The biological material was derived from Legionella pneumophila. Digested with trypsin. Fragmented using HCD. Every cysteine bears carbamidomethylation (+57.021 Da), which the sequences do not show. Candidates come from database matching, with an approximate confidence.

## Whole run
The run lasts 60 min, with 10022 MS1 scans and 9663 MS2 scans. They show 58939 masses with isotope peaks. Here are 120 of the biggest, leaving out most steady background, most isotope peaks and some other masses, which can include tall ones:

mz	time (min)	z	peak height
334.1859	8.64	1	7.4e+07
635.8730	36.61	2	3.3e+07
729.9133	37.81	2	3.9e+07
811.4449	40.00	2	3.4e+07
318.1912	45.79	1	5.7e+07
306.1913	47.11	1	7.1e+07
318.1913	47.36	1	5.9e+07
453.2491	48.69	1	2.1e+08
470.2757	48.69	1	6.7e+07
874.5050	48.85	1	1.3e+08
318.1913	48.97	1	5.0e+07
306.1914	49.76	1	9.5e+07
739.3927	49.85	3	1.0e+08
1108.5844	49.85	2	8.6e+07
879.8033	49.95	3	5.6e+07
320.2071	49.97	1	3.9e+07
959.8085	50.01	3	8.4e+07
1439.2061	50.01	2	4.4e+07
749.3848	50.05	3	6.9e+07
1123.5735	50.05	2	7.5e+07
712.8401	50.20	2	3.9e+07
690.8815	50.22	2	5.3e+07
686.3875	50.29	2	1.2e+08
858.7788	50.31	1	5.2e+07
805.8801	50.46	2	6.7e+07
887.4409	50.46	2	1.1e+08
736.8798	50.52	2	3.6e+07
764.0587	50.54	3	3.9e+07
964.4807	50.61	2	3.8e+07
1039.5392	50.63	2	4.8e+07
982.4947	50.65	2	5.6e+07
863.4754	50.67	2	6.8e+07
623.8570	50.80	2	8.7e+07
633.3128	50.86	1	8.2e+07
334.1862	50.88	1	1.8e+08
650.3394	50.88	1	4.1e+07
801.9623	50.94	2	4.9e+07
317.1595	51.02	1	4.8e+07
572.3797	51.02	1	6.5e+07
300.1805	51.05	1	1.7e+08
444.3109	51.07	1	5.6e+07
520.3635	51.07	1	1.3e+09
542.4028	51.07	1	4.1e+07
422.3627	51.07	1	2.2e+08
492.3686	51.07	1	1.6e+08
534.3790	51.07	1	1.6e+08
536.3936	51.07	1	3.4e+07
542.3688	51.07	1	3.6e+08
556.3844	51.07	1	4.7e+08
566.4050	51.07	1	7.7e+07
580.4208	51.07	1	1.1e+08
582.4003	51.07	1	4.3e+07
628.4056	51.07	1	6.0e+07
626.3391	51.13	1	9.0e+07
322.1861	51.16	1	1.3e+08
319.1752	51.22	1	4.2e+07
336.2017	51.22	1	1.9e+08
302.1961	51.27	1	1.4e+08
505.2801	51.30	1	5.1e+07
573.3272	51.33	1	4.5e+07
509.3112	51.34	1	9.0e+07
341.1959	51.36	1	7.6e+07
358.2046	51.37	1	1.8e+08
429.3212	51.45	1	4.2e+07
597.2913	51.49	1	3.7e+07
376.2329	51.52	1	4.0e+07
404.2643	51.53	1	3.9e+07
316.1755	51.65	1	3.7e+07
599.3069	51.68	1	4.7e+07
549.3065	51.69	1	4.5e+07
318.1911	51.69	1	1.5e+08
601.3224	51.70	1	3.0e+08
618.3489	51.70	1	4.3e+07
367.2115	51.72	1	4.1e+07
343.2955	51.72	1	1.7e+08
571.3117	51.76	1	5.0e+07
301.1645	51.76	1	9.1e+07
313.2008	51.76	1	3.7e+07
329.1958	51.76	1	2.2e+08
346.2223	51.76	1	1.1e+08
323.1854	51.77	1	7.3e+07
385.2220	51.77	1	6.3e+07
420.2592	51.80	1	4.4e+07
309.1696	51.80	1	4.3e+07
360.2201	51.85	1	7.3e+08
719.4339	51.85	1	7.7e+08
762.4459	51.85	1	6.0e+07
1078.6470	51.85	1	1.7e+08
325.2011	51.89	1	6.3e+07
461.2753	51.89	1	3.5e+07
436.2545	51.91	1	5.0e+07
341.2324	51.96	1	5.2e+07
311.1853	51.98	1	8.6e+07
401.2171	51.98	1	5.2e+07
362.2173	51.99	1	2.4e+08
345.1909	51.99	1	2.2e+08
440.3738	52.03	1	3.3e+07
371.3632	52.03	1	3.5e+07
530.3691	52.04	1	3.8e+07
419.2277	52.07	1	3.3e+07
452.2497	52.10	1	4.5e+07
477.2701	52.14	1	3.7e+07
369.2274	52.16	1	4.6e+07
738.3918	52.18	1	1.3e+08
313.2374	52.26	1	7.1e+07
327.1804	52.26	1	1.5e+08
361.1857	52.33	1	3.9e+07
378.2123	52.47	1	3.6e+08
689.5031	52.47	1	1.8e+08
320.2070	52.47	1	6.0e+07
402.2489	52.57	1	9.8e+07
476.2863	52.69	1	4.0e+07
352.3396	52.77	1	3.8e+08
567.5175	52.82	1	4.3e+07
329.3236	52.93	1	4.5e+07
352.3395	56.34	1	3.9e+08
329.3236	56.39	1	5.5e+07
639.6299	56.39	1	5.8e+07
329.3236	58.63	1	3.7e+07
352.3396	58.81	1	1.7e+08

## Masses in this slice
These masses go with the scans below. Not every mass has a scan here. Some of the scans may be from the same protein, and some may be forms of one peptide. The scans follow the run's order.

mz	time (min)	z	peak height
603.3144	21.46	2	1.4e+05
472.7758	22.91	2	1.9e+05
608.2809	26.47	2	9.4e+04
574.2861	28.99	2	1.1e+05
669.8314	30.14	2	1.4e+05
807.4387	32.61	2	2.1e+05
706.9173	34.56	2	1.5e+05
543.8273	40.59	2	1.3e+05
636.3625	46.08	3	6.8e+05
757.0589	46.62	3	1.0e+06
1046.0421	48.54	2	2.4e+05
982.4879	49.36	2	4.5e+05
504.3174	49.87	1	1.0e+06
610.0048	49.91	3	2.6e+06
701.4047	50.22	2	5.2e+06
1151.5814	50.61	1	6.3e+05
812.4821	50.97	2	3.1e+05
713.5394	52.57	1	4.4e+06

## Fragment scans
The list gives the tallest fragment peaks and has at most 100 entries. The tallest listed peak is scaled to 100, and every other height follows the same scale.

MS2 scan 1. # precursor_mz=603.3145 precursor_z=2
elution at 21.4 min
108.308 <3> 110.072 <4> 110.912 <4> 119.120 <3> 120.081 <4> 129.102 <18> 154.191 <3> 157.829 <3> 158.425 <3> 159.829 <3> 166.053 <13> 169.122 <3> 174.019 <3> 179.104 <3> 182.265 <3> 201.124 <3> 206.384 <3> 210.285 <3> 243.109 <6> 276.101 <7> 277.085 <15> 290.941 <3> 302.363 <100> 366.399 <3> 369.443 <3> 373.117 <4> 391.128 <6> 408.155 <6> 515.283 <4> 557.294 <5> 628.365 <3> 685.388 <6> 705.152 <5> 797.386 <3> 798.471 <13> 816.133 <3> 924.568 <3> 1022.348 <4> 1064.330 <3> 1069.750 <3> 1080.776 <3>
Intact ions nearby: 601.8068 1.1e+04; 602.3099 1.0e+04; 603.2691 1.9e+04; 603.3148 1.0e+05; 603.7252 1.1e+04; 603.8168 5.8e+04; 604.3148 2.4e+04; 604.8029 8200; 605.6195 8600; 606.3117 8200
Peak identities:
m/z 166.053: y1+
m/z 408.155: y3+
m/z 515.283: b5+
m/z 628.365: b6+
m/z 685.388: b7+
m/z 798.471: b8+
m/z 276.101: y2-H2O+
m/z 277.085: y2-NH3+
m/z 391.128: y3-NH3+
Matches:
  KITGDLGINQM[+15.9949] (prob. 0.99)
From: Type IV secretion protein IcmL (JBJ86_16275, A0AAN5PJM3)

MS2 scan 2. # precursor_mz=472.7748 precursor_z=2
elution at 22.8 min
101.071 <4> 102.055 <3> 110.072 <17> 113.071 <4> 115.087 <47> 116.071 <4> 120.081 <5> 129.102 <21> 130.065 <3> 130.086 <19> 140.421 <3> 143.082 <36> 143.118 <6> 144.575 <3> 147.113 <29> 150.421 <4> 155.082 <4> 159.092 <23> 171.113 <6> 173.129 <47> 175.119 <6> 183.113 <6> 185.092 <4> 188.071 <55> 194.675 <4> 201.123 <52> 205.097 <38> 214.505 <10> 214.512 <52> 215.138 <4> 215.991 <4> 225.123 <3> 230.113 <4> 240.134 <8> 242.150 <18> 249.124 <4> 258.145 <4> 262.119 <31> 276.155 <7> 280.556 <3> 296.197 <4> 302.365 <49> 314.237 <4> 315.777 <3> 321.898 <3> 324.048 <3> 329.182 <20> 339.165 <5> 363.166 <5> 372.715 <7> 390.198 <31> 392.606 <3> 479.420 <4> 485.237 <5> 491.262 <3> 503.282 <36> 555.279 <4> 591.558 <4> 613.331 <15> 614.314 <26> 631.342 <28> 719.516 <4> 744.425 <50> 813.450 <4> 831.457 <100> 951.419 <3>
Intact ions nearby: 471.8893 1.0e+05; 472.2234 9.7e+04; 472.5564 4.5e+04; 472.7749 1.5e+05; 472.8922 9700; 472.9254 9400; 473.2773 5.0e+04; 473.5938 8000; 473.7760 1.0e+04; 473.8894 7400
Peak identities:
m/z 147.113: y1+
m/z 276.155: y2+
m/z 390.198: y3+
m/z 503.282: y4+
m/z 631.342: y5+
m/z 744.425: y6+
m/z 372.715: y6++
m/z 831.457: y7+
m/z 201.123: b2+
m/z 129.102: y1-H2O+
m/z 130.086: y1-NH3+
m/z 258.145: y2-H2O+
m/z 613.331: y5-H2O+
m/z 614.314: y5-NH3+
m/z 813.450: y7-H2O+
m/z 183.113: b2-H2O+
m/z 296.197: b3-H2O+
m/z 173.129: a2+
m/z 242.150: internal-IQ
m/z 329.182: internal-SIQ
m/z 485.237: internal-QINE
m/z 101.071: imm. Q
m/z 102.055: imm. E
Matches:
  ISIQINEK (prob. 0.99)
From: Chaperone protein HtpG (htpG, Q5ZVS1)

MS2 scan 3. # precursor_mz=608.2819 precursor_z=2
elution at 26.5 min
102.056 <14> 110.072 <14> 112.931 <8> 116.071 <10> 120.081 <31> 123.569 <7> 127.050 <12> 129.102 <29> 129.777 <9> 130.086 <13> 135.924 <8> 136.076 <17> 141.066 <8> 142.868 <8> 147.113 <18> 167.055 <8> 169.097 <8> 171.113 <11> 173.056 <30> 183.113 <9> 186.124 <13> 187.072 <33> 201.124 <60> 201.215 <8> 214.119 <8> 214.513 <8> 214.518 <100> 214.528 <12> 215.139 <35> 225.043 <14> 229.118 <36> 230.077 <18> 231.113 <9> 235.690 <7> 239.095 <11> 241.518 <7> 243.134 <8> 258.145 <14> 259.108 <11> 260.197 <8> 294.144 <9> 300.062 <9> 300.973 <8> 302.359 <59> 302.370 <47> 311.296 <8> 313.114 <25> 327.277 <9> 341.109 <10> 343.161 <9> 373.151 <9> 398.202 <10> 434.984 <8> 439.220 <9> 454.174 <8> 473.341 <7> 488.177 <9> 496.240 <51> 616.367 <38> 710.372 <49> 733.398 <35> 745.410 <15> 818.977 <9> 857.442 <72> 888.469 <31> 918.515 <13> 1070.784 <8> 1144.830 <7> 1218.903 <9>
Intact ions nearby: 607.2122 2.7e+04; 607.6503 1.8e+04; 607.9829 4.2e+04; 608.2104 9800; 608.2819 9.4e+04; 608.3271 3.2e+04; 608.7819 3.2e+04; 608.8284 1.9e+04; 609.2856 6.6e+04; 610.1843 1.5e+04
Peak identities:
m/z 147.113: y1+
m/z 439.220: y3+
m/z 496.240: y4+
m/z 710.372: y6+
m/z 857.442: y7+
m/z 173.056: b2+
m/z 230.077: b3+
m/z 129.102: y1-H2O+
m/z 130.086: y1-NH3+
m/z 258.145: y2-H2O+
m/z 341.109: b4-H2O+
m/z 488.177: b5-H2O+
m/z 102.056: imm. E
m/z 120.081: imm. F
m/z 136.076: imm. Y
Matches:
  GDGEFTIGYEK (prob. 0.99)
From: Chaperone protein HtpG (htpG, Q5ZVS1)

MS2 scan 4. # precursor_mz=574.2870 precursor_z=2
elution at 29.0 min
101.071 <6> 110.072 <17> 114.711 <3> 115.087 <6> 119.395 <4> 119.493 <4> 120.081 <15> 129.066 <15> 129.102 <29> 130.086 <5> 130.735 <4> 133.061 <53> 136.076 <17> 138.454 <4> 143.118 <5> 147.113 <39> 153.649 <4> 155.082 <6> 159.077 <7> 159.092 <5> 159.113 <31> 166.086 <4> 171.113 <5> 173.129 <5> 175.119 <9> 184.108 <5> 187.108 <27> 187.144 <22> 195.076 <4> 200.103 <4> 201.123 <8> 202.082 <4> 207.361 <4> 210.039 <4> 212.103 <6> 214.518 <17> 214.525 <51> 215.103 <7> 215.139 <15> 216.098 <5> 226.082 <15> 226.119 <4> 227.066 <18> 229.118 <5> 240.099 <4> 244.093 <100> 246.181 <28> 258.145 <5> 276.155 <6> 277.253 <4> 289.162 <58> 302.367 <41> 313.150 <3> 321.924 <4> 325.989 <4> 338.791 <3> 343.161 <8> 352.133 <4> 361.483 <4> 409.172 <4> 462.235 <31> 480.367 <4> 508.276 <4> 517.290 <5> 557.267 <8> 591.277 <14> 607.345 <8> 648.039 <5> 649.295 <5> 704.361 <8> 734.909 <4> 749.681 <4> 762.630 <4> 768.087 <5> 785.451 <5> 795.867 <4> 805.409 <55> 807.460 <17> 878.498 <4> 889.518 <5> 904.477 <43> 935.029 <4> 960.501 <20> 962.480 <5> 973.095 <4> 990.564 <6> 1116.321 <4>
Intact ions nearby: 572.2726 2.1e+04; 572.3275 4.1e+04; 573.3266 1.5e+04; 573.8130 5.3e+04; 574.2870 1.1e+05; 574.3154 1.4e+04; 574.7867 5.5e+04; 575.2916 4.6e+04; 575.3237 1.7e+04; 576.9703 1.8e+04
Peak identities:
m/z 147.113: y1+
m/z 276.155: y2+
m/z 462.235: y3+
m/z 591.277: y4+
m/z 704.361: y5+
m/z 805.409: y6+
m/z 904.477: y7+
m/z 244.093: b2+
m/z 343.161: b3+
m/z 129.102: y1-H2O+
m/z 130.086: y1-NH3+
m/z 258.145: y2-H2O+
m/z 226.082: b2-H2O+
m/z 227.066: b2-NH3+
m/z 216.098: a2+
m/z 101.071: imm. Q
m/z 159.092: imm. W
Matches:
  DQVTLEWEK (prob. 0.99)
From: Nucleoside-diphosphate sugar epimerase/dehydratase (JBJ86_05080, A0AAN5PG05)

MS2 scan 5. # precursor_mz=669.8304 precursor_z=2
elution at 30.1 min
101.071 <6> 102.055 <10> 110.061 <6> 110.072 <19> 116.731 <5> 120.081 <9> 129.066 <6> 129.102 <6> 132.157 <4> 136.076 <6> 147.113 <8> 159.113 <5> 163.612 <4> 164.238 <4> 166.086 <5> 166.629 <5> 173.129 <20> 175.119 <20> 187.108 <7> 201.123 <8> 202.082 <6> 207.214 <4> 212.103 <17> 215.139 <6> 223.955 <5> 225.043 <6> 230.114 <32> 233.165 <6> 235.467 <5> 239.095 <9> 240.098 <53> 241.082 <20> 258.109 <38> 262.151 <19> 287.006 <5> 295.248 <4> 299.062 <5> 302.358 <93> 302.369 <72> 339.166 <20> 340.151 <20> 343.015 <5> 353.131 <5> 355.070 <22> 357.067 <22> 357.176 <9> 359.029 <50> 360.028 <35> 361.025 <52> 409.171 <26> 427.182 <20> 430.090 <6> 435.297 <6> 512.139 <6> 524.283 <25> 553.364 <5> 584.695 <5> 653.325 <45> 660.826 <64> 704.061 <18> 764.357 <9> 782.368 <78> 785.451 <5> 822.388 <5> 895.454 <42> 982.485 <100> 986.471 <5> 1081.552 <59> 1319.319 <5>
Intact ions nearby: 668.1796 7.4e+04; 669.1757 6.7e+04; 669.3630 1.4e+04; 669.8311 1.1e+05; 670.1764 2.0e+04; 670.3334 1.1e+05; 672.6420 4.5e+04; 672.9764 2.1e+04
Peak identities:
m/z 175.119: y1+
m/z 262.151: y2+
m/z 524.283: y4+
m/z 653.325: y5+
m/z 782.368: y6+
m/z 895.454: y7+
m/z 982.485: y8+
m/z 1081.552: y9+
m/z 258.109: b2+
m/z 357.176: b3+
m/z 764.357: y6-H2O+
m/z 240.098: b2-H2O+
m/z 241.082: b2-NH3+
m/z 339.166: b3-H2O+
m/z 340.151: b3-NH3+
m/z 427.182: b4-NH3+
m/z 101.071: a1+
m/z 230.114: a2+
m/z 660.826: parent-H2O++
m/z 159.113: internal-VS-CO
m/z 173.129: internal-SL-CO
m/z 187.108: internal-VS
m/z 201.123: internal-SL
m/z 102.055: imm. E
m/z 136.076: imm. Y
Matches:
  QEVSLEEYVSR (prob. 0.98)
From: Chaperone protein HtpG (htpG, Q5ZVS1)

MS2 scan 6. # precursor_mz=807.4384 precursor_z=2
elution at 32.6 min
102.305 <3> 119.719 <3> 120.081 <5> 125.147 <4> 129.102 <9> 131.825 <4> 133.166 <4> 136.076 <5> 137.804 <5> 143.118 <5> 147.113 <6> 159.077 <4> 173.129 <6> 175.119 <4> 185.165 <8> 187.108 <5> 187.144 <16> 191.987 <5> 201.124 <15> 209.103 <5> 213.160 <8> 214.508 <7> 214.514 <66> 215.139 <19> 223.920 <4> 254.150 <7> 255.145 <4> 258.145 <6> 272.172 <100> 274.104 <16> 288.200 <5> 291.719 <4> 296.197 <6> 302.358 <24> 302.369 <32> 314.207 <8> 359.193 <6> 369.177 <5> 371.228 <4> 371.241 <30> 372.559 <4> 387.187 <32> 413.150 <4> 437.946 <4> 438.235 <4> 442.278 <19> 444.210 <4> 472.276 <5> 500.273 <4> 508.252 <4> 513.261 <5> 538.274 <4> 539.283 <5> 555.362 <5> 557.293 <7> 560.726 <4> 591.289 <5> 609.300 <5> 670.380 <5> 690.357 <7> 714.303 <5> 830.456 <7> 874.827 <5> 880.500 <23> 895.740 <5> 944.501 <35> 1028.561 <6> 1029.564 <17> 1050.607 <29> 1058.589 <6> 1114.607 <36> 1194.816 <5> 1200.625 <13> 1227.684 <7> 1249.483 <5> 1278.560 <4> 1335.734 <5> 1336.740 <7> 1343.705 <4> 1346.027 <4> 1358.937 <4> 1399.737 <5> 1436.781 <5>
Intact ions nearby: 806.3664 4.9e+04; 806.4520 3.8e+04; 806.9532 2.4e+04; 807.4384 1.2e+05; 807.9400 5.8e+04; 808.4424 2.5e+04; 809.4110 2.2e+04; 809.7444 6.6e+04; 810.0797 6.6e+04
Peak identities:
m/z 175.119: y1+
m/z 272.172: y2+
m/z 371.241: y3+
m/z 442.278: y4+
m/z 555.362: y5+
m/z 830.456: y7+
m/z 944.501: y8+
m/z 1114.607: y10+
m/z 1227.684: y11+
m/z 1399.737: y13+
m/z 215.139: b2+
m/z 387.187: b4+
m/z 500.273: b5+
m/z 557.293: b6+
m/z 670.380: b7+
m/z 255.145: y2-NH3+
m/z 880.500: y8-CH4SO+
m/z 1050.607: y10-CH4SO+
m/z 1335.734: y13-CH4SO+
m/z 1436.781: y14-CH4SO+
m/z 254.150: b3-H2O+
m/z 369.177: b4-H2O+
m/z 539.283: b6-H2O+
m/z 187.144: a2+
m/z 359.193: a4+
m/z 472.276: a5+
m/z 159.077: internal-TG
m/z 274.104: internal-TGD
m/z 1336.740: y13-CH4SO+ iso1
Matches:
  ITGDLGINQM[+15.9949]IAVPR (prob. 0.99)
From: Type IV secretion protein IcmL (JBJ86_16275, A0AAN5PJM3)

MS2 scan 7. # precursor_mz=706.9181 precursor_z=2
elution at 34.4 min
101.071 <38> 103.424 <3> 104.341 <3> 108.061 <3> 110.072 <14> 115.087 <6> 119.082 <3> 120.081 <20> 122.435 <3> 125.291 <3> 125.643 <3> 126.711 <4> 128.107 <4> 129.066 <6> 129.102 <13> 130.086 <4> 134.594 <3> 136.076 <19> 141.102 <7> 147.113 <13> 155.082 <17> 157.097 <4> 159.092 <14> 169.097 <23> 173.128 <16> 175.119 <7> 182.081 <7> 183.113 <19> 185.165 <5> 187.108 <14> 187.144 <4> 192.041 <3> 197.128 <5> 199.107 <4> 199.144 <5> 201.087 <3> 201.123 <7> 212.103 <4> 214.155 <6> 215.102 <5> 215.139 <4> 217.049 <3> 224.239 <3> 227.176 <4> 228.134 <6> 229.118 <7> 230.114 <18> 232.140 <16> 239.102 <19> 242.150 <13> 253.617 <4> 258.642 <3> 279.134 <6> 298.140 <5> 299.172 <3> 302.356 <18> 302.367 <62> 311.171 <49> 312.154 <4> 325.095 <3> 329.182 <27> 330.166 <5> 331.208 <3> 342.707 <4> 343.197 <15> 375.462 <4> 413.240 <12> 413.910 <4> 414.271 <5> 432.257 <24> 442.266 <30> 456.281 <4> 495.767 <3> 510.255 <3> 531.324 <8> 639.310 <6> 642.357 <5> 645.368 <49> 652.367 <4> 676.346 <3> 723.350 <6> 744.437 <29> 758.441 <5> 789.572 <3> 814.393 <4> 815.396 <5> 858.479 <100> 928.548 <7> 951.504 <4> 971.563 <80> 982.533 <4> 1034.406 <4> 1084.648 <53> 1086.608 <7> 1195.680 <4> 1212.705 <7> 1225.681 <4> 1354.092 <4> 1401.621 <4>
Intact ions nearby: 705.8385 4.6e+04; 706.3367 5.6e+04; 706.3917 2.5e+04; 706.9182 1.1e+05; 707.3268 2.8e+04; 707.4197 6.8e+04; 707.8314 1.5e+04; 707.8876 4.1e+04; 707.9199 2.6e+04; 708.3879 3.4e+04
Peak identities:
m/z 175.119: y1+
m/z 232.140: y2+
m/z 331.208: y3+
m/z 432.257: y4+
m/z 531.324: y5+
m/z 645.368: y6+
m/z 744.437: y7+
m/z 858.479: y8+
m/z 971.563: y9+
m/z 1084.648: y10+
m/z 1212.705: y11+
m/z 201.123: b2+
m/z 329.182: b3+
m/z 442.266: b4+
m/z 1195.680: y11-NH3+
m/z 183.113: b2-H2O+
m/z 311.171: b3-H2O+
m/z 312.154: b3-NH3+
m/z 652.367: b6-NH3+
m/z 173.128: a2+
m/z 414.271: a4+
m/z 129.102: internal-VG-CO
m/z 157.097: internal-VG
m/z 212.103: internal-TQ-H2O
m/z 214.155: internal-QL-CO
m/z 227.176: internal-LL
m/z 228.134: internal-LN
m/z 230.114: internal-TQ
m/z 242.150: internal-QL
m/z 343.197: internal-TQL
m/z 456.281: internal-TQLL
m/z 101.071: imm. Q
Matches:
  VTQLLNVNVTVGR (prob. 0.99)
From: Type IV secretion protein IcmL (JBJ86_16275, A0AAN5PJM3)

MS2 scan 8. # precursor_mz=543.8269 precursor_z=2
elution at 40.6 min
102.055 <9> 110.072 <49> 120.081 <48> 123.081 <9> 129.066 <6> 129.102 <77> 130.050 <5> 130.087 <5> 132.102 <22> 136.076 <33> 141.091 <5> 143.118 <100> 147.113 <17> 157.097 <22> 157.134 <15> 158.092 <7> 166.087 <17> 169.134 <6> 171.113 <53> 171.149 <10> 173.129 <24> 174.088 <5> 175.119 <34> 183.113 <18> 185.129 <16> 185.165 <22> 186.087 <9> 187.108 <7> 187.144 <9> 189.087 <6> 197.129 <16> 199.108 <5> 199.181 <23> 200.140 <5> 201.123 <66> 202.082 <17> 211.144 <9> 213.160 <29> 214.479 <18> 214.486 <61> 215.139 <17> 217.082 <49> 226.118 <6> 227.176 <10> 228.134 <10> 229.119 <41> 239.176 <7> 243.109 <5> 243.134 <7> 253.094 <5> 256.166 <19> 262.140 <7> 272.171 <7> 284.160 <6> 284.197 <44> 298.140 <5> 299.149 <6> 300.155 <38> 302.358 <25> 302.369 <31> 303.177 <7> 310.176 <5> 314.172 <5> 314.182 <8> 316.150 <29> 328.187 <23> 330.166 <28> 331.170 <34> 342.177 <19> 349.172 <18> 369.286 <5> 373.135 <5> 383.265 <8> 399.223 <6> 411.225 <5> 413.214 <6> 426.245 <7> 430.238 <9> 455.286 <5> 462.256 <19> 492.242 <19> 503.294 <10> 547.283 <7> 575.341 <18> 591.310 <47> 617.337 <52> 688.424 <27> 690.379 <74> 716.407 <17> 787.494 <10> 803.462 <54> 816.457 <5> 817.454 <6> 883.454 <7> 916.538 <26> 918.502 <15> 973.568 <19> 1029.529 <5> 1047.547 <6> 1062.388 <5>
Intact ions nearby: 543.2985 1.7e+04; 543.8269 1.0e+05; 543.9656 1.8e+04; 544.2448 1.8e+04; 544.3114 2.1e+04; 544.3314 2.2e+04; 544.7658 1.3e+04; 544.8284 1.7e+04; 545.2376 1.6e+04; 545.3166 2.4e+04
Peak identities:
m/z 147.113: y1+
m/z 262.140: y2+
m/z 349.172: y3+
m/z 462.256: y4+
m/z 575.341: y5+
m/z 688.424: y6+
m/z 787.494: y7+
m/z 916.538: y8+
m/z 171.113: b2+
m/z 300.155: b3+
m/z 399.223: b4+
m/z 129.102: y1-H2O+
m/z 130.087: y1-NH3+
m/z 143.118: a2+
m/z 102.055: imm. E
Matches:
  GIEVLLLSDK (prob. 0.98)
From: Chaperone protein HtpG (htpG, Q5ZVS1)
Another precursor seems to contribute: GVVVDIETTVNSIQR (3+), giving b2+ 157.097, y1+ 175.119, b3+ 256.166, y2+ 303.177, y4+ 503.294, y5+ 617.337, y6+ 716.407, y7+ 817.454, y8+ 918.502, y9+ 1047.547

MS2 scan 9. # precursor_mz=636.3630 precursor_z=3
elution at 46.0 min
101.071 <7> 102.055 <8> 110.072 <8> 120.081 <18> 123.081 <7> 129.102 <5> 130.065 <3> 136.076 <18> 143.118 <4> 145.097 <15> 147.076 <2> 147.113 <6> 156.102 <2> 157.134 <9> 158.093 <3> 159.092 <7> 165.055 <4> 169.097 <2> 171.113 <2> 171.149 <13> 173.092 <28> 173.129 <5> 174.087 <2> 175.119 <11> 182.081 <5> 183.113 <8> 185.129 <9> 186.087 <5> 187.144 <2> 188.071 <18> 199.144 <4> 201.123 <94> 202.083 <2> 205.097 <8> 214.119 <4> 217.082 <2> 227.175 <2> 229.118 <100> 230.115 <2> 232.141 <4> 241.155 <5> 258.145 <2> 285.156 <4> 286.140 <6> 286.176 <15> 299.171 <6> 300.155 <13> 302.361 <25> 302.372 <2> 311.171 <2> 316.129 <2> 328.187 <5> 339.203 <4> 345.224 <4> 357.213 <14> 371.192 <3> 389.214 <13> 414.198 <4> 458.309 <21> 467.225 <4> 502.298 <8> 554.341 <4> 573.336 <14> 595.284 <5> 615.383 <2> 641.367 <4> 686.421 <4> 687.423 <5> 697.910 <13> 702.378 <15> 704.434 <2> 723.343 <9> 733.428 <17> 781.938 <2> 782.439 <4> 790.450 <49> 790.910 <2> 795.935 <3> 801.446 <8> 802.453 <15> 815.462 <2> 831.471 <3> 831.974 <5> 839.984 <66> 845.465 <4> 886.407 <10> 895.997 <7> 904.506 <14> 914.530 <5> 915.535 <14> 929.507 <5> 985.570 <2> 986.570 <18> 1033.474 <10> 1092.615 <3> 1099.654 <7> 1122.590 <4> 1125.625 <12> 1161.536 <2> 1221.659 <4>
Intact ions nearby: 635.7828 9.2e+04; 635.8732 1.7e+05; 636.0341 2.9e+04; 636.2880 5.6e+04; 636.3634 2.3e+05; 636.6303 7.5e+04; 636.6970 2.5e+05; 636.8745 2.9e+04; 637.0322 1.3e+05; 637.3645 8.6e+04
Peak identities:
m/z 175.119: y1+
m/z 232.141: y2+
m/z 345.224: y3+
m/z 458.309: y4+
m/z 573.336: y5+
m/z 702.378: y6+
m/z 815.462: y7+
m/z 929.507: y8+
m/z 1125.625: y10+
m/z 641.367: y11++
m/z 697.910: y12++
m/z 733.428: y13++
m/z 790.450: y14++
m/z 839.984: y15++
m/z 904.506: y16++
m/z 229.118: b2+
m/z 328.187: b3+
m/z 1092.615: b10+
m/z 781.938: b14++
m/z 158.093: y1-NH3+
m/z 831.471: y15-NH3++
m/z 895.997: y16-NH3++
m/z 201.123: a2+
m/z 143.118: internal-LG-CO
m/z 157.134: internal-AL-CO
m/z 171.113: internal-LG
m/z 185.129: internal-AL
m/z 186.087: internal-NA
m/z 214.119: internal-VN
m/z 227.175: internal-LL
m/z 285.156: internal-VNA
m/z 299.171: internal-NAL
m/z 311.171: internal-PVN
m/z 414.198: internal-EVNA
m/z 102.055: imm. E
m/z 782.439: b14++ iso1
m/z 831.974: y15-NH3++ iso1
Matches:
  VEVNALRPVNIEDLLGR (prob. 0.99)
From: Nucleoside-diphosphate sugar epimerase/dehydratase (JBJ86_05080, A0AAN5PG05)
Another precursor seems to contribute: TAIAIDAIINQK (2+), giving y1+ 147.113, b2+ 173.092, b3+ 286.176, b4+ 357.213, y3+ 389.214, y4+ 502.298, y5+ 615.383, y6+ 686.421, y7+ 801.446, y8+ 914.530, y9+ 985.570

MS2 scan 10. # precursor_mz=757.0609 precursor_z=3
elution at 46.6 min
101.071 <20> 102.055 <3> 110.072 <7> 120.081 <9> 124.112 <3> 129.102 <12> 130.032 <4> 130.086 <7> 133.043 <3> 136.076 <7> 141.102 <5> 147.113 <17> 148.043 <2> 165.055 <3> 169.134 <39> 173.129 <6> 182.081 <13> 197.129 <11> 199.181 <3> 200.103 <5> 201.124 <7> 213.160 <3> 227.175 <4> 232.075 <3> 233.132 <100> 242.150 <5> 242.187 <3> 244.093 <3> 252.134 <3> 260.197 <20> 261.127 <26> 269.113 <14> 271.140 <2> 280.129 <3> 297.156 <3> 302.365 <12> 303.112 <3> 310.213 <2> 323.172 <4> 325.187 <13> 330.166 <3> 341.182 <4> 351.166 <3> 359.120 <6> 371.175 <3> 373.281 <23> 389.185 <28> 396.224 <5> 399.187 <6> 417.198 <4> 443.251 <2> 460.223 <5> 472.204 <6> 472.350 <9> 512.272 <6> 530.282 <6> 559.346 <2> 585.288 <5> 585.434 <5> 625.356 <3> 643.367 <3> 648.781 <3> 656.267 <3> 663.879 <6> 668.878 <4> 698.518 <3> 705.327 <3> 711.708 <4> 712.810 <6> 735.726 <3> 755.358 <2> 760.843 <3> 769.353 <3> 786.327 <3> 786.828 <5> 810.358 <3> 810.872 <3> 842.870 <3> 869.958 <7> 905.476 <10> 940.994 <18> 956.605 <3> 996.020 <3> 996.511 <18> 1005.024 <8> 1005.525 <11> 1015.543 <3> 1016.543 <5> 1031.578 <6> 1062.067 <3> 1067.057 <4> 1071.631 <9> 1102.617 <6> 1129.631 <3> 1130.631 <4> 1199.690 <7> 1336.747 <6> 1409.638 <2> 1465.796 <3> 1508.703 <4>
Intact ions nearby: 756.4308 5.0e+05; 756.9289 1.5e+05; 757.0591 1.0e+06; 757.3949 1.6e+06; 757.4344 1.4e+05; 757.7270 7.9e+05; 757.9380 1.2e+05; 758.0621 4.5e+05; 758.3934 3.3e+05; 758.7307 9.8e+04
Peak identities:
m/z 147.113: y1+
m/z 260.197: y2+
m/z 373.281: y3+
m/z 472.350: y4+
m/z 585.434: y5+
m/z 698.518: y6+
m/z 956.605: y8+
m/z 1071.631: y9+
m/z 1199.690: y10+
m/z 1336.747: y11+
m/z 668.878: y11++
m/z 1465.796: y12+
m/z 869.958: y14++
m/z 905.476: y15++
m/z 940.994: y16++
m/z 1005.024: y17++
m/z 261.127: b2+
m/z 389.185: b3+
m/z 460.223: b4+
m/z 786.327: b13++
m/z 842.870: b14++
m/z 129.102: y1-H2O+
m/z 130.086: y1-NH3+
m/z 242.187: y2-H2O+
m/z 996.020: y17-H2O++
m/z 996.511: y17-NH3++
m/z 197.129: b2-CH4SO+
m/z 325.187: b3-CH4SO+
m/z 371.175: b3-H2O+
m/z 396.224: b4-CH4SO+
m/z 233.132: a2+
m/z 735.726: parent-CH4SO+++
m/z 199.181: internal-LL-CO
m/z 200.103: internal-QA
m/z 213.160: internal-LV
m/z 227.175: internal-LL
m/z 232.075: internal-AC
m/z 242.150: internal-LQ
m/z 244.093: internal-QD
m/z 271.140: internal-QAA
m/z 303.112: internal-AAC
m/z 101.071: imm. Q
m/z 102.055: imm. E
m/z 110.072: imm. H
m/z 133.043: imm. C(cam)
m/z 786.828: b13++ iso1
m/z 1005.525: y17++ iso1
Matches:
  M[+15.9949]LQAACIEHQDEELLVLLK (prob. 0.50)
  M[+15.9949]IQAACIEHQDEELLVLLK (prob. 0.50)
I/L variants: identical fragment masses.
From: Nucleoside-diphosphate sugar epimerase/dehydratase (JBJ86_05080, A0AAN5PG05)

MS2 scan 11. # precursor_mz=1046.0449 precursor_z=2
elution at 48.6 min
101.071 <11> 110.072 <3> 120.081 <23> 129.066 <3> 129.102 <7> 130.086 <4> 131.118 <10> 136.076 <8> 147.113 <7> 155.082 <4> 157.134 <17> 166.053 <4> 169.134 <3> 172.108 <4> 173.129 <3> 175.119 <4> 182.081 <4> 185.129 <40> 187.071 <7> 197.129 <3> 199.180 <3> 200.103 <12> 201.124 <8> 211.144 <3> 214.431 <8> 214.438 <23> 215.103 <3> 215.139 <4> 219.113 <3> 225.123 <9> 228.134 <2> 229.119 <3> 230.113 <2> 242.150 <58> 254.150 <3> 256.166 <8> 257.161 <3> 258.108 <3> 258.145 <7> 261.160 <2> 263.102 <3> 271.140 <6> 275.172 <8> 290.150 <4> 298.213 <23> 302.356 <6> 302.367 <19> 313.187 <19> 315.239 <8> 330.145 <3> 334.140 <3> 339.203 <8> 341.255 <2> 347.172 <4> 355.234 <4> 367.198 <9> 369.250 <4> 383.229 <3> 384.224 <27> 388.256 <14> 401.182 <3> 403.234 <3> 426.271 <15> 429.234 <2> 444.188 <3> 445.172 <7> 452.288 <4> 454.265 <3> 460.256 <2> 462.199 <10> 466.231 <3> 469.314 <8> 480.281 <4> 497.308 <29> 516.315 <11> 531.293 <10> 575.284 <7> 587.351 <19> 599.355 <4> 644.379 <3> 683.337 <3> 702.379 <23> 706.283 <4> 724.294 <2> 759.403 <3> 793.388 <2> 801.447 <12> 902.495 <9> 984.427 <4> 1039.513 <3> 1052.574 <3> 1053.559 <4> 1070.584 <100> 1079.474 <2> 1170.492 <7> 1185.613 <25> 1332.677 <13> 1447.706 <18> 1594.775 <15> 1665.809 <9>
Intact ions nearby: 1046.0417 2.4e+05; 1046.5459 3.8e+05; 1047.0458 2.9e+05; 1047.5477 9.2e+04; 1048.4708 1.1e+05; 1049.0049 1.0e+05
Peak identities:
m/z 147.113: y1+
m/z 275.172: y2+
m/z 388.256: y3+
m/z 516.315: y4+
m/z 587.351: y5+
m/z 702.379: y6+
m/z 801.447: y7+
m/z 902.495: y8+
m/z 1070.584: y10+
m/z 1185.613: y11+
m/z 1332.677: y12+
m/z 1447.706: y13+
m/z 1594.775: y14+
m/z 1665.809: y15+
m/z 185.129: b2+
m/z 298.213: b3+
m/z 426.271: b4+
m/z 497.308: b5+
m/z 644.379: b6+
m/z 759.403: b7+
m/z 129.102: y1-H2O+
m/z 130.086: y1-NH3+
m/z 257.161: y2-H2O+
m/z 258.145: y2-NH3+
m/z 1052.574: y10-H2O+
m/z 1053.559: y10-NH3+
m/z 480.281: b5-NH3+
m/z 157.134: a2+
m/z 469.314: a5+
m/z 172.108: internal-QA-CO
m/z 173.129: internal-TV-CO
m/z 187.071: internal-DA
m/z 200.103: internal-QA
m/z 201.124: internal-TV
m/z 215.103: internal-VD
m/z 219.113: internal-AF
m/z 242.150: internal-IQ
m/z 263.102: internal-FD
m/z 313.187: internal-IQA
m/z 334.140: internal-AFD
m/z 347.172: internal-QAF
m/z 355.234: internal-IIQ
m/z 460.256: internal-IQAF
m/z 462.199: internal-QAFD
m/z 101.071: imm. Q
m/z 120.081: imm. F
Matches:
  AIIQAFDFDPATVDAQLQK (prob. 0.99)
From: Type IV secretion protein IcmL (JBJ86_16275, A0AAN5PJM3)

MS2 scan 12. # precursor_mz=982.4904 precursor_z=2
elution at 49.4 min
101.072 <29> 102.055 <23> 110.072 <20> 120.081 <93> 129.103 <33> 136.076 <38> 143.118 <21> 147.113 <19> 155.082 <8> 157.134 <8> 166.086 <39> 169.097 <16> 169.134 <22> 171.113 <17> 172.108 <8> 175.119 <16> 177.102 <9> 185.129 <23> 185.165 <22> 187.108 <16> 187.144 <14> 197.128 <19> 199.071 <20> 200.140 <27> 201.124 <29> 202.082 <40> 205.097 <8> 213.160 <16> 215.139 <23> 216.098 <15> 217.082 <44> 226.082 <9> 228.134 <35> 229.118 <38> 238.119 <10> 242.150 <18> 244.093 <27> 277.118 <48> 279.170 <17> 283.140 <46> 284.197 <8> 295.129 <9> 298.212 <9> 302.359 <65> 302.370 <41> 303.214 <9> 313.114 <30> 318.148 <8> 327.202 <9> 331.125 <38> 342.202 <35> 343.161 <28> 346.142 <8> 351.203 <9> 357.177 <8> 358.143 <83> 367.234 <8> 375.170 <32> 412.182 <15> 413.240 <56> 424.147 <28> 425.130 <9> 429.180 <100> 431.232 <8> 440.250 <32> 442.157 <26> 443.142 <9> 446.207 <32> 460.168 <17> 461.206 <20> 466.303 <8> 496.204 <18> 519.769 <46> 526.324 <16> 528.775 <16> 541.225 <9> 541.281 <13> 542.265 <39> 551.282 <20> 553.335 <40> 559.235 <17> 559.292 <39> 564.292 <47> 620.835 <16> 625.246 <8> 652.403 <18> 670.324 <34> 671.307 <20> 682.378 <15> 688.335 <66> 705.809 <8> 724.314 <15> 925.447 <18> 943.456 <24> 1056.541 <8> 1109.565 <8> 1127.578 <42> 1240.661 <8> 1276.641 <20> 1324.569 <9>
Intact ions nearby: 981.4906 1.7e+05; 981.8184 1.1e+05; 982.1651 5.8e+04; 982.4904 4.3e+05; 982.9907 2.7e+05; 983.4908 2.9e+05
Peak identities:
m/z 166.086: y1+
m/z 295.129: y2+
m/z 496.204: y4+
m/z 625.246: y5+
m/z 724.314: y6+
m/z 1276.641: y12+
m/z 228.134: b2+
m/z 375.170: b3+
m/z 446.207: b4+
m/z 559.292: b5+
m/z 688.335: b6+
m/z 943.456: b9+
m/z 1056.541: b10+
m/z 1127.578: b11+
m/z 1240.661: b12+
m/z 277.118: y2-H2O+
m/z 358.143: b3-NH3+
m/z 429.180: b4-NH3+
m/z 541.281: b5-H2O+
m/z 542.265: b5-NH3+
m/z 670.324: b6-H2O+
m/z 671.307: b6-NH3+
m/z 925.447: b9-H2O+
m/z 1109.565: b11-H2O+
m/z 101.072: a1+
m/z 200.140: a2+
m/z 284.197: internal-AIV
m/z 298.212: internal-IAI
m/z 313.114: internal-ENS-H2O
m/z 318.148: internal-VM[+15.9949]A
m/z 331.125: internal-ENS
m/z 342.202: internal-IVE
m/z 343.161: internal-VEN
m/z 413.240: internal-AIVE
m/z 431.232: internal-VM[+15.9949]AL
m/z 440.250: internal-PASIA
m/z 460.168: internal-ENSE
m/z 461.206: internal-M[+15.9949]ALE
m/z 553.335: internal-PASIAI
m/z 102.055: imm. E
m/z 120.081: imm. F
Matches:
  QVM[+15.9949]ALEPASIAIVENSEF (prob. 0.99)
From: Nucleoside-diphosphate sugar epimerase/dehydratase (JBJ86_05080, A0AAN5PG05)

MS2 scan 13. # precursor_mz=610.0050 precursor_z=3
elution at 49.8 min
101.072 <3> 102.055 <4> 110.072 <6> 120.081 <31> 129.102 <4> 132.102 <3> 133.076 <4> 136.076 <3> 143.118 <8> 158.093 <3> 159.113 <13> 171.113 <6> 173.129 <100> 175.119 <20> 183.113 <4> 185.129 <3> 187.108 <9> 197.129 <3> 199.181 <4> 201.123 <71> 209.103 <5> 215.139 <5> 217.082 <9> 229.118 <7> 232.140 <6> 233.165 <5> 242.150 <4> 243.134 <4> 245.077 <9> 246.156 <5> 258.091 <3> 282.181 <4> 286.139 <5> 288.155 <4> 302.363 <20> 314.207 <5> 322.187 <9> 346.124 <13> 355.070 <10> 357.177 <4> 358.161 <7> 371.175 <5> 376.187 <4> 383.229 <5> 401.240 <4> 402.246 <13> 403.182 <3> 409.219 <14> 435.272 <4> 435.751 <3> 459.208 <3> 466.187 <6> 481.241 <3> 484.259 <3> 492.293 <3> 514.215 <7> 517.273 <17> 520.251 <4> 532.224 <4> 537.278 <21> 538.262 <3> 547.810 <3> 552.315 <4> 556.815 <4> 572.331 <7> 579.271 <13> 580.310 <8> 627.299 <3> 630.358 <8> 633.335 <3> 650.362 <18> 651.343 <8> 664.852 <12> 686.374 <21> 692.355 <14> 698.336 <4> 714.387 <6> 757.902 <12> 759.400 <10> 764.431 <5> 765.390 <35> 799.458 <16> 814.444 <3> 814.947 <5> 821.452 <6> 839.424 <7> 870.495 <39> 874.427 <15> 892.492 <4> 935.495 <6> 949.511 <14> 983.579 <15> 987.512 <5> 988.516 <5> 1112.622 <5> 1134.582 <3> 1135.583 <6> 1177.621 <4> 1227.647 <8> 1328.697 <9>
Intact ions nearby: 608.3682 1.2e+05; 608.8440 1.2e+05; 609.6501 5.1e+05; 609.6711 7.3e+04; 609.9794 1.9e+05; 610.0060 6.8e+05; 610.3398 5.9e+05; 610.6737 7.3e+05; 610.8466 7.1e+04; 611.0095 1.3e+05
Peak identities:
m/z 175.119: y1+
m/z 322.187: y2+
m/z 435.272: y3+
m/z 572.331: y4+
m/z 686.374: y5+
m/z 799.458: y6+
m/z 870.495: y7+
m/z 435.751: y7++
m/z 983.579: y8+
m/z 492.293: y8++
m/z 1112.622: y9+
m/z 556.815: y9++
m/z 1227.647: y10+
m/z 1328.697: y11+
m/z 664.852: y11++
m/z 714.387: y12++
m/z 757.902: y13++
m/z 814.444: y14++
m/z 201.123: b2+
m/z 314.207: b3+
m/z 401.240: b4+
m/z 158.093: y1-NH3+
m/z 547.810: y9-H2O++
m/z 183.113: b2-H2O+
m/z 383.229: b4-H2O+
m/z 173.129: a2+
m/z 159.113: internal-SV-CO
m/z 185.129: internal-IA
m/z 187.108: internal-SV
m/z 215.139: internal-EI-CO
m/z 217.082: internal-TD
m/z 243.134: internal-EI
m/z 245.077: internal-DE
m/z 288.155: internal-SVT
m/z 346.124: internal-TDE
m/z 358.161: internal-DEI
m/z 403.182: internal-SVTD
m/z 459.208: internal-TDEI
m/z 102.055: imm. E
m/z 110.072: imm. H
m/z 120.081: imm. F
m/z 814.947: y14++ iso1
Matches:
  SLISVTDEIAINHLFR (prob. 0.99)
From: Nucleoside-diphosphate sugar epimerase/dehydratase (JBJ86_05080, A0AAN5PG05)

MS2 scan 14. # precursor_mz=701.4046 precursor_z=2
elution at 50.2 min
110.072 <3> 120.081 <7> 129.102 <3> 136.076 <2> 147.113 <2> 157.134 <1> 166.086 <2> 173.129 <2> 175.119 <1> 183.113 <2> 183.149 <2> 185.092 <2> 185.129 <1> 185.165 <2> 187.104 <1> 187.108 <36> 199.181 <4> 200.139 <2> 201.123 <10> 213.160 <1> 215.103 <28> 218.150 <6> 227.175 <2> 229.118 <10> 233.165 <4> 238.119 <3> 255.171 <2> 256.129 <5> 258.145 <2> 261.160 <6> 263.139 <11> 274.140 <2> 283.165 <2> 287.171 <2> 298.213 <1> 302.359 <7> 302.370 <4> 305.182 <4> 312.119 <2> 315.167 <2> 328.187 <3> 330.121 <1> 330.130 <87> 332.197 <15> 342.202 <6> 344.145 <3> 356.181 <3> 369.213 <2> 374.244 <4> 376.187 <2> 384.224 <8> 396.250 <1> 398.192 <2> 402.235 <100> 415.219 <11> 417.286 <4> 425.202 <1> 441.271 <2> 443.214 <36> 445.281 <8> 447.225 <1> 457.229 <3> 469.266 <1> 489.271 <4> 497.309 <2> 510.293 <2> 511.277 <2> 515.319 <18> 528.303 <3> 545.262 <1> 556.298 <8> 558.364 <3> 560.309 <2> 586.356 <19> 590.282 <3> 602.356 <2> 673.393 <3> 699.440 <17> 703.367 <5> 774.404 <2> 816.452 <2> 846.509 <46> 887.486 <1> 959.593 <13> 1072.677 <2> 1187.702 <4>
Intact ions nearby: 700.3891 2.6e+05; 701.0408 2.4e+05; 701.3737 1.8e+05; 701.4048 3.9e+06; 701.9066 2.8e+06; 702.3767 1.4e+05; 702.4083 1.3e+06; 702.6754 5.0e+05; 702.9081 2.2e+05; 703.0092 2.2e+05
Peak identities:
m/z 147.113: y1+
m/z 218.150: y2+
m/z 305.182: y3+
m/z 402.235: y4+
m/z 515.319: y5+
m/z 586.356: y6+
m/z 699.440: y7+
m/z 846.509: y8+
m/z 959.593: y9+
m/z 1072.677: y10+
m/z 1187.702: y11+
m/z 215.103: b2+
m/z 330.130: b3+
m/z 443.214: b4+
m/z 556.298: b5+
m/z 703.367: b6+
m/z 816.452: b7+
m/z 887.486: b8+
m/z 129.102: y1-H2O+
m/z 200.139: y2-H2O+
m/z 201.123: y2-NH3+
m/z 287.171: y3-H2O+
m/z 384.224: y4-H2O+
m/z 497.309: y5-H2O+
m/z 312.119: b3-H2O+
m/z 425.202: b4-H2O+
m/z 187.108: a2+
m/z 415.219: a4+
m/z 528.303: a5+
m/z 157.134: internal-IA-CO
m/z 185.092: internal-PS
m/z 185.129: internal-IA
m/z 199.181: internal-LI-CO
m/z 227.175: internal-LI
m/z 229.118: internal-DL
m/z 233.165: internal-IF-CO
m/z 238.119: internal-PSA-H2O
m/z 256.129: internal-PSA
m/z 261.160: internal-IF
m/z 298.213: internal-IAI
m/z 328.187: internal-VDL
m/z 332.197: internal-FIA
m/z 342.202: internal-DLI
m/z 369.213: internal-AIPS
m/z 374.244: internal-LIF
m/z 441.271: internal-VDLI
m/z 445.281: internal-IFIA
m/z 489.271: internal-DLIF
m/z 120.081: imm. F
Matches:
  DVDLIFIAIPSAK (prob. 0.99)
From: Nucleoside-diphosphate sugar epimerase/dehydratase (JBJ86_05080, A0AAN5PG05)

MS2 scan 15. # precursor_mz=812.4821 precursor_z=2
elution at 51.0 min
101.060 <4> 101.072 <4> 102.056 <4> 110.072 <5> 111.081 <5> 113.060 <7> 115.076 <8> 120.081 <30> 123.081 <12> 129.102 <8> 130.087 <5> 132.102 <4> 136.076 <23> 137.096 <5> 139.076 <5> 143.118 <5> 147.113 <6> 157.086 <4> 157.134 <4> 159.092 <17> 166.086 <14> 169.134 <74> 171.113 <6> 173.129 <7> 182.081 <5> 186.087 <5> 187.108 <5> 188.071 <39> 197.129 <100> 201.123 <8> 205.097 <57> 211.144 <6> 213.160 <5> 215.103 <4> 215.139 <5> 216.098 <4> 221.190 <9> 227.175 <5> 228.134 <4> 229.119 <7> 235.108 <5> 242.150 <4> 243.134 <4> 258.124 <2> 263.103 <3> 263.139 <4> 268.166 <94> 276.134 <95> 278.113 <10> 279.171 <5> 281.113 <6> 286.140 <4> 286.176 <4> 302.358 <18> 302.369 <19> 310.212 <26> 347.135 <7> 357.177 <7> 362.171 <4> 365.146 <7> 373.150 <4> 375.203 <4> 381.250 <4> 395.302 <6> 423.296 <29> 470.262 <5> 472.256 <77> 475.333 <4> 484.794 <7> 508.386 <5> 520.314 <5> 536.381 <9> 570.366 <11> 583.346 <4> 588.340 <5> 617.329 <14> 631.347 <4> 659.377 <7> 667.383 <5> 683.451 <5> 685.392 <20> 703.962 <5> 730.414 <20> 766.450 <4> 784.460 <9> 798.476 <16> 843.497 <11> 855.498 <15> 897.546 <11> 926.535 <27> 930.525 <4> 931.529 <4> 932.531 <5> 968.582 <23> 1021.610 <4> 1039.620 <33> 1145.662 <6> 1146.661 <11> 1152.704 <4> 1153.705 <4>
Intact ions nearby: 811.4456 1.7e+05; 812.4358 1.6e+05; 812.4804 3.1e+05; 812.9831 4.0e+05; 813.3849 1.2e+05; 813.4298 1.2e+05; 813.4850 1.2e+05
Peak identities:
m/z 205.097: y1+
m/z 276.134: y2+
m/z 375.203: y3+
m/z 472.256: y4+
m/z 211.144: b2+
m/z 310.212: b3+
m/z 423.296: b4+
m/z 536.381: b5+
m/z 683.451: b6+
m/z 798.476: b7+
m/z 897.546: b8+
m/z 968.582: b9+
m/z 1039.620: b10+
m/z 1152.704: b11+
m/z 258.124: y2-H2O+
m/z 1021.610: b10-H2O+
m/z 395.302: a4+
m/z 508.386: a5+
m/z 242.150: internal-VAA
m/z 268.166: internal-PVA
m/z 286.140: internal-DVA
m/z 357.177: internal-DVAA
m/z 362.171: internal-FDV
m/z 381.250: internal-AIPV
m/z 570.366: internal-PVILF
m/z 685.392: internal-PVILFD
m/z 120.081: imm. F
m/z 159.092: imm. W
m/z 1153.705: b11+ iso1
Matches:
  LPVILFDVAAIPVAW (prob. 0.99)
From: Nucleoside-diphosphate sugar epimerase/dehydratase (JBJ86_05080, A0AAN5PG05)

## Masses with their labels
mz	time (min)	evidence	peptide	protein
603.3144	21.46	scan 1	KITGDLGINQM[+15.9949]	Type IV secretion protein IcmL (A0AAN5PJM3)
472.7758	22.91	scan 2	ISIQINEK	htpG
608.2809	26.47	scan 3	GDGEFTIGYEK	htpG
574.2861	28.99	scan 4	DQVTLEWEK	Nucleoside-diphosphate sugar epimerase/dehydratase (A0AAN5PG05)
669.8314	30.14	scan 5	QEVSLEEYVSR	htpG
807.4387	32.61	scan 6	ITGDLGINQM[+15.9949]IAVPR	Type IV secretion protein IcmL (A0AAN5PJM3)
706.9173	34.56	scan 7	VTQLLNVNVTVGR	Type IV secretion protein IcmL (A0AAN5PJM3)
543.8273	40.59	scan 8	GIEVLLLSDK	htpG
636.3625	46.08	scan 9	VEVNALRPVNIEDLLGR	Nucleoside-diphosphate sugar epimerase/dehydratase (A0AAN5PG05)
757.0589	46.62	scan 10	M[+15.9949]LQAACIEHQDEELLVLLK (I or L uncertain)	Nucleoside-diphosphate sugar epimerase/dehydratase (A0AAN5PG05)
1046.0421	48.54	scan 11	AIIQAFDFDPATVDAQLQK	Type IV secretion protein IcmL (A0AAN5PJM3)
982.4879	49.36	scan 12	QVM[+15.9949]ALEPASIAIVENSEF	Nucleoside-diphosphate sugar epimerase/dehydratase (A0AAN5PG05)
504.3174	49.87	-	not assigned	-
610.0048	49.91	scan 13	SLISVTDEIAINHLFR	Nucleoside-diphosphate sugar epimerase/dehydratase (A0AAN5PG05)
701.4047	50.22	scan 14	DVDLIFIAIPSAK	Nucleoside-diphosphate sugar epimerase/dehydratase (A0AAN5PG05)
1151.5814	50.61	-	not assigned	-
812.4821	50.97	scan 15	LPVILFDVAAIPVAW	Nucleoside-diphosphate sugar epimerase/dehydratase (A0AAN5PG05)
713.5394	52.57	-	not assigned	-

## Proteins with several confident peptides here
- Scans 1, 6, 7 and 11: 4 peptides of Type IV secretion protein IcmL (JBJ86_16275, A0AAN5PJM3). These scans cover residues 98-116 and 184-212 of its 272 residues.
- Scans 2, 3, 5 and 8: 4 peptides of Chaperone protein HtpG (htpG, Q5ZVS1). These scans cover residues 66-73, 159-169, 412-422 and 454-463 of its 623 residues.
- Scans 4, 9, 10, 12, 13, 14 and 15: 7 peptides of Nucleoside-diphosphate sugar epimerase/dehydratase (JBJ86_05080, A0AAN5PG05). These scans cover residues 19-33, 216-228, 260-285, 311-328, 349-364 and 593-611 of its 625 residues.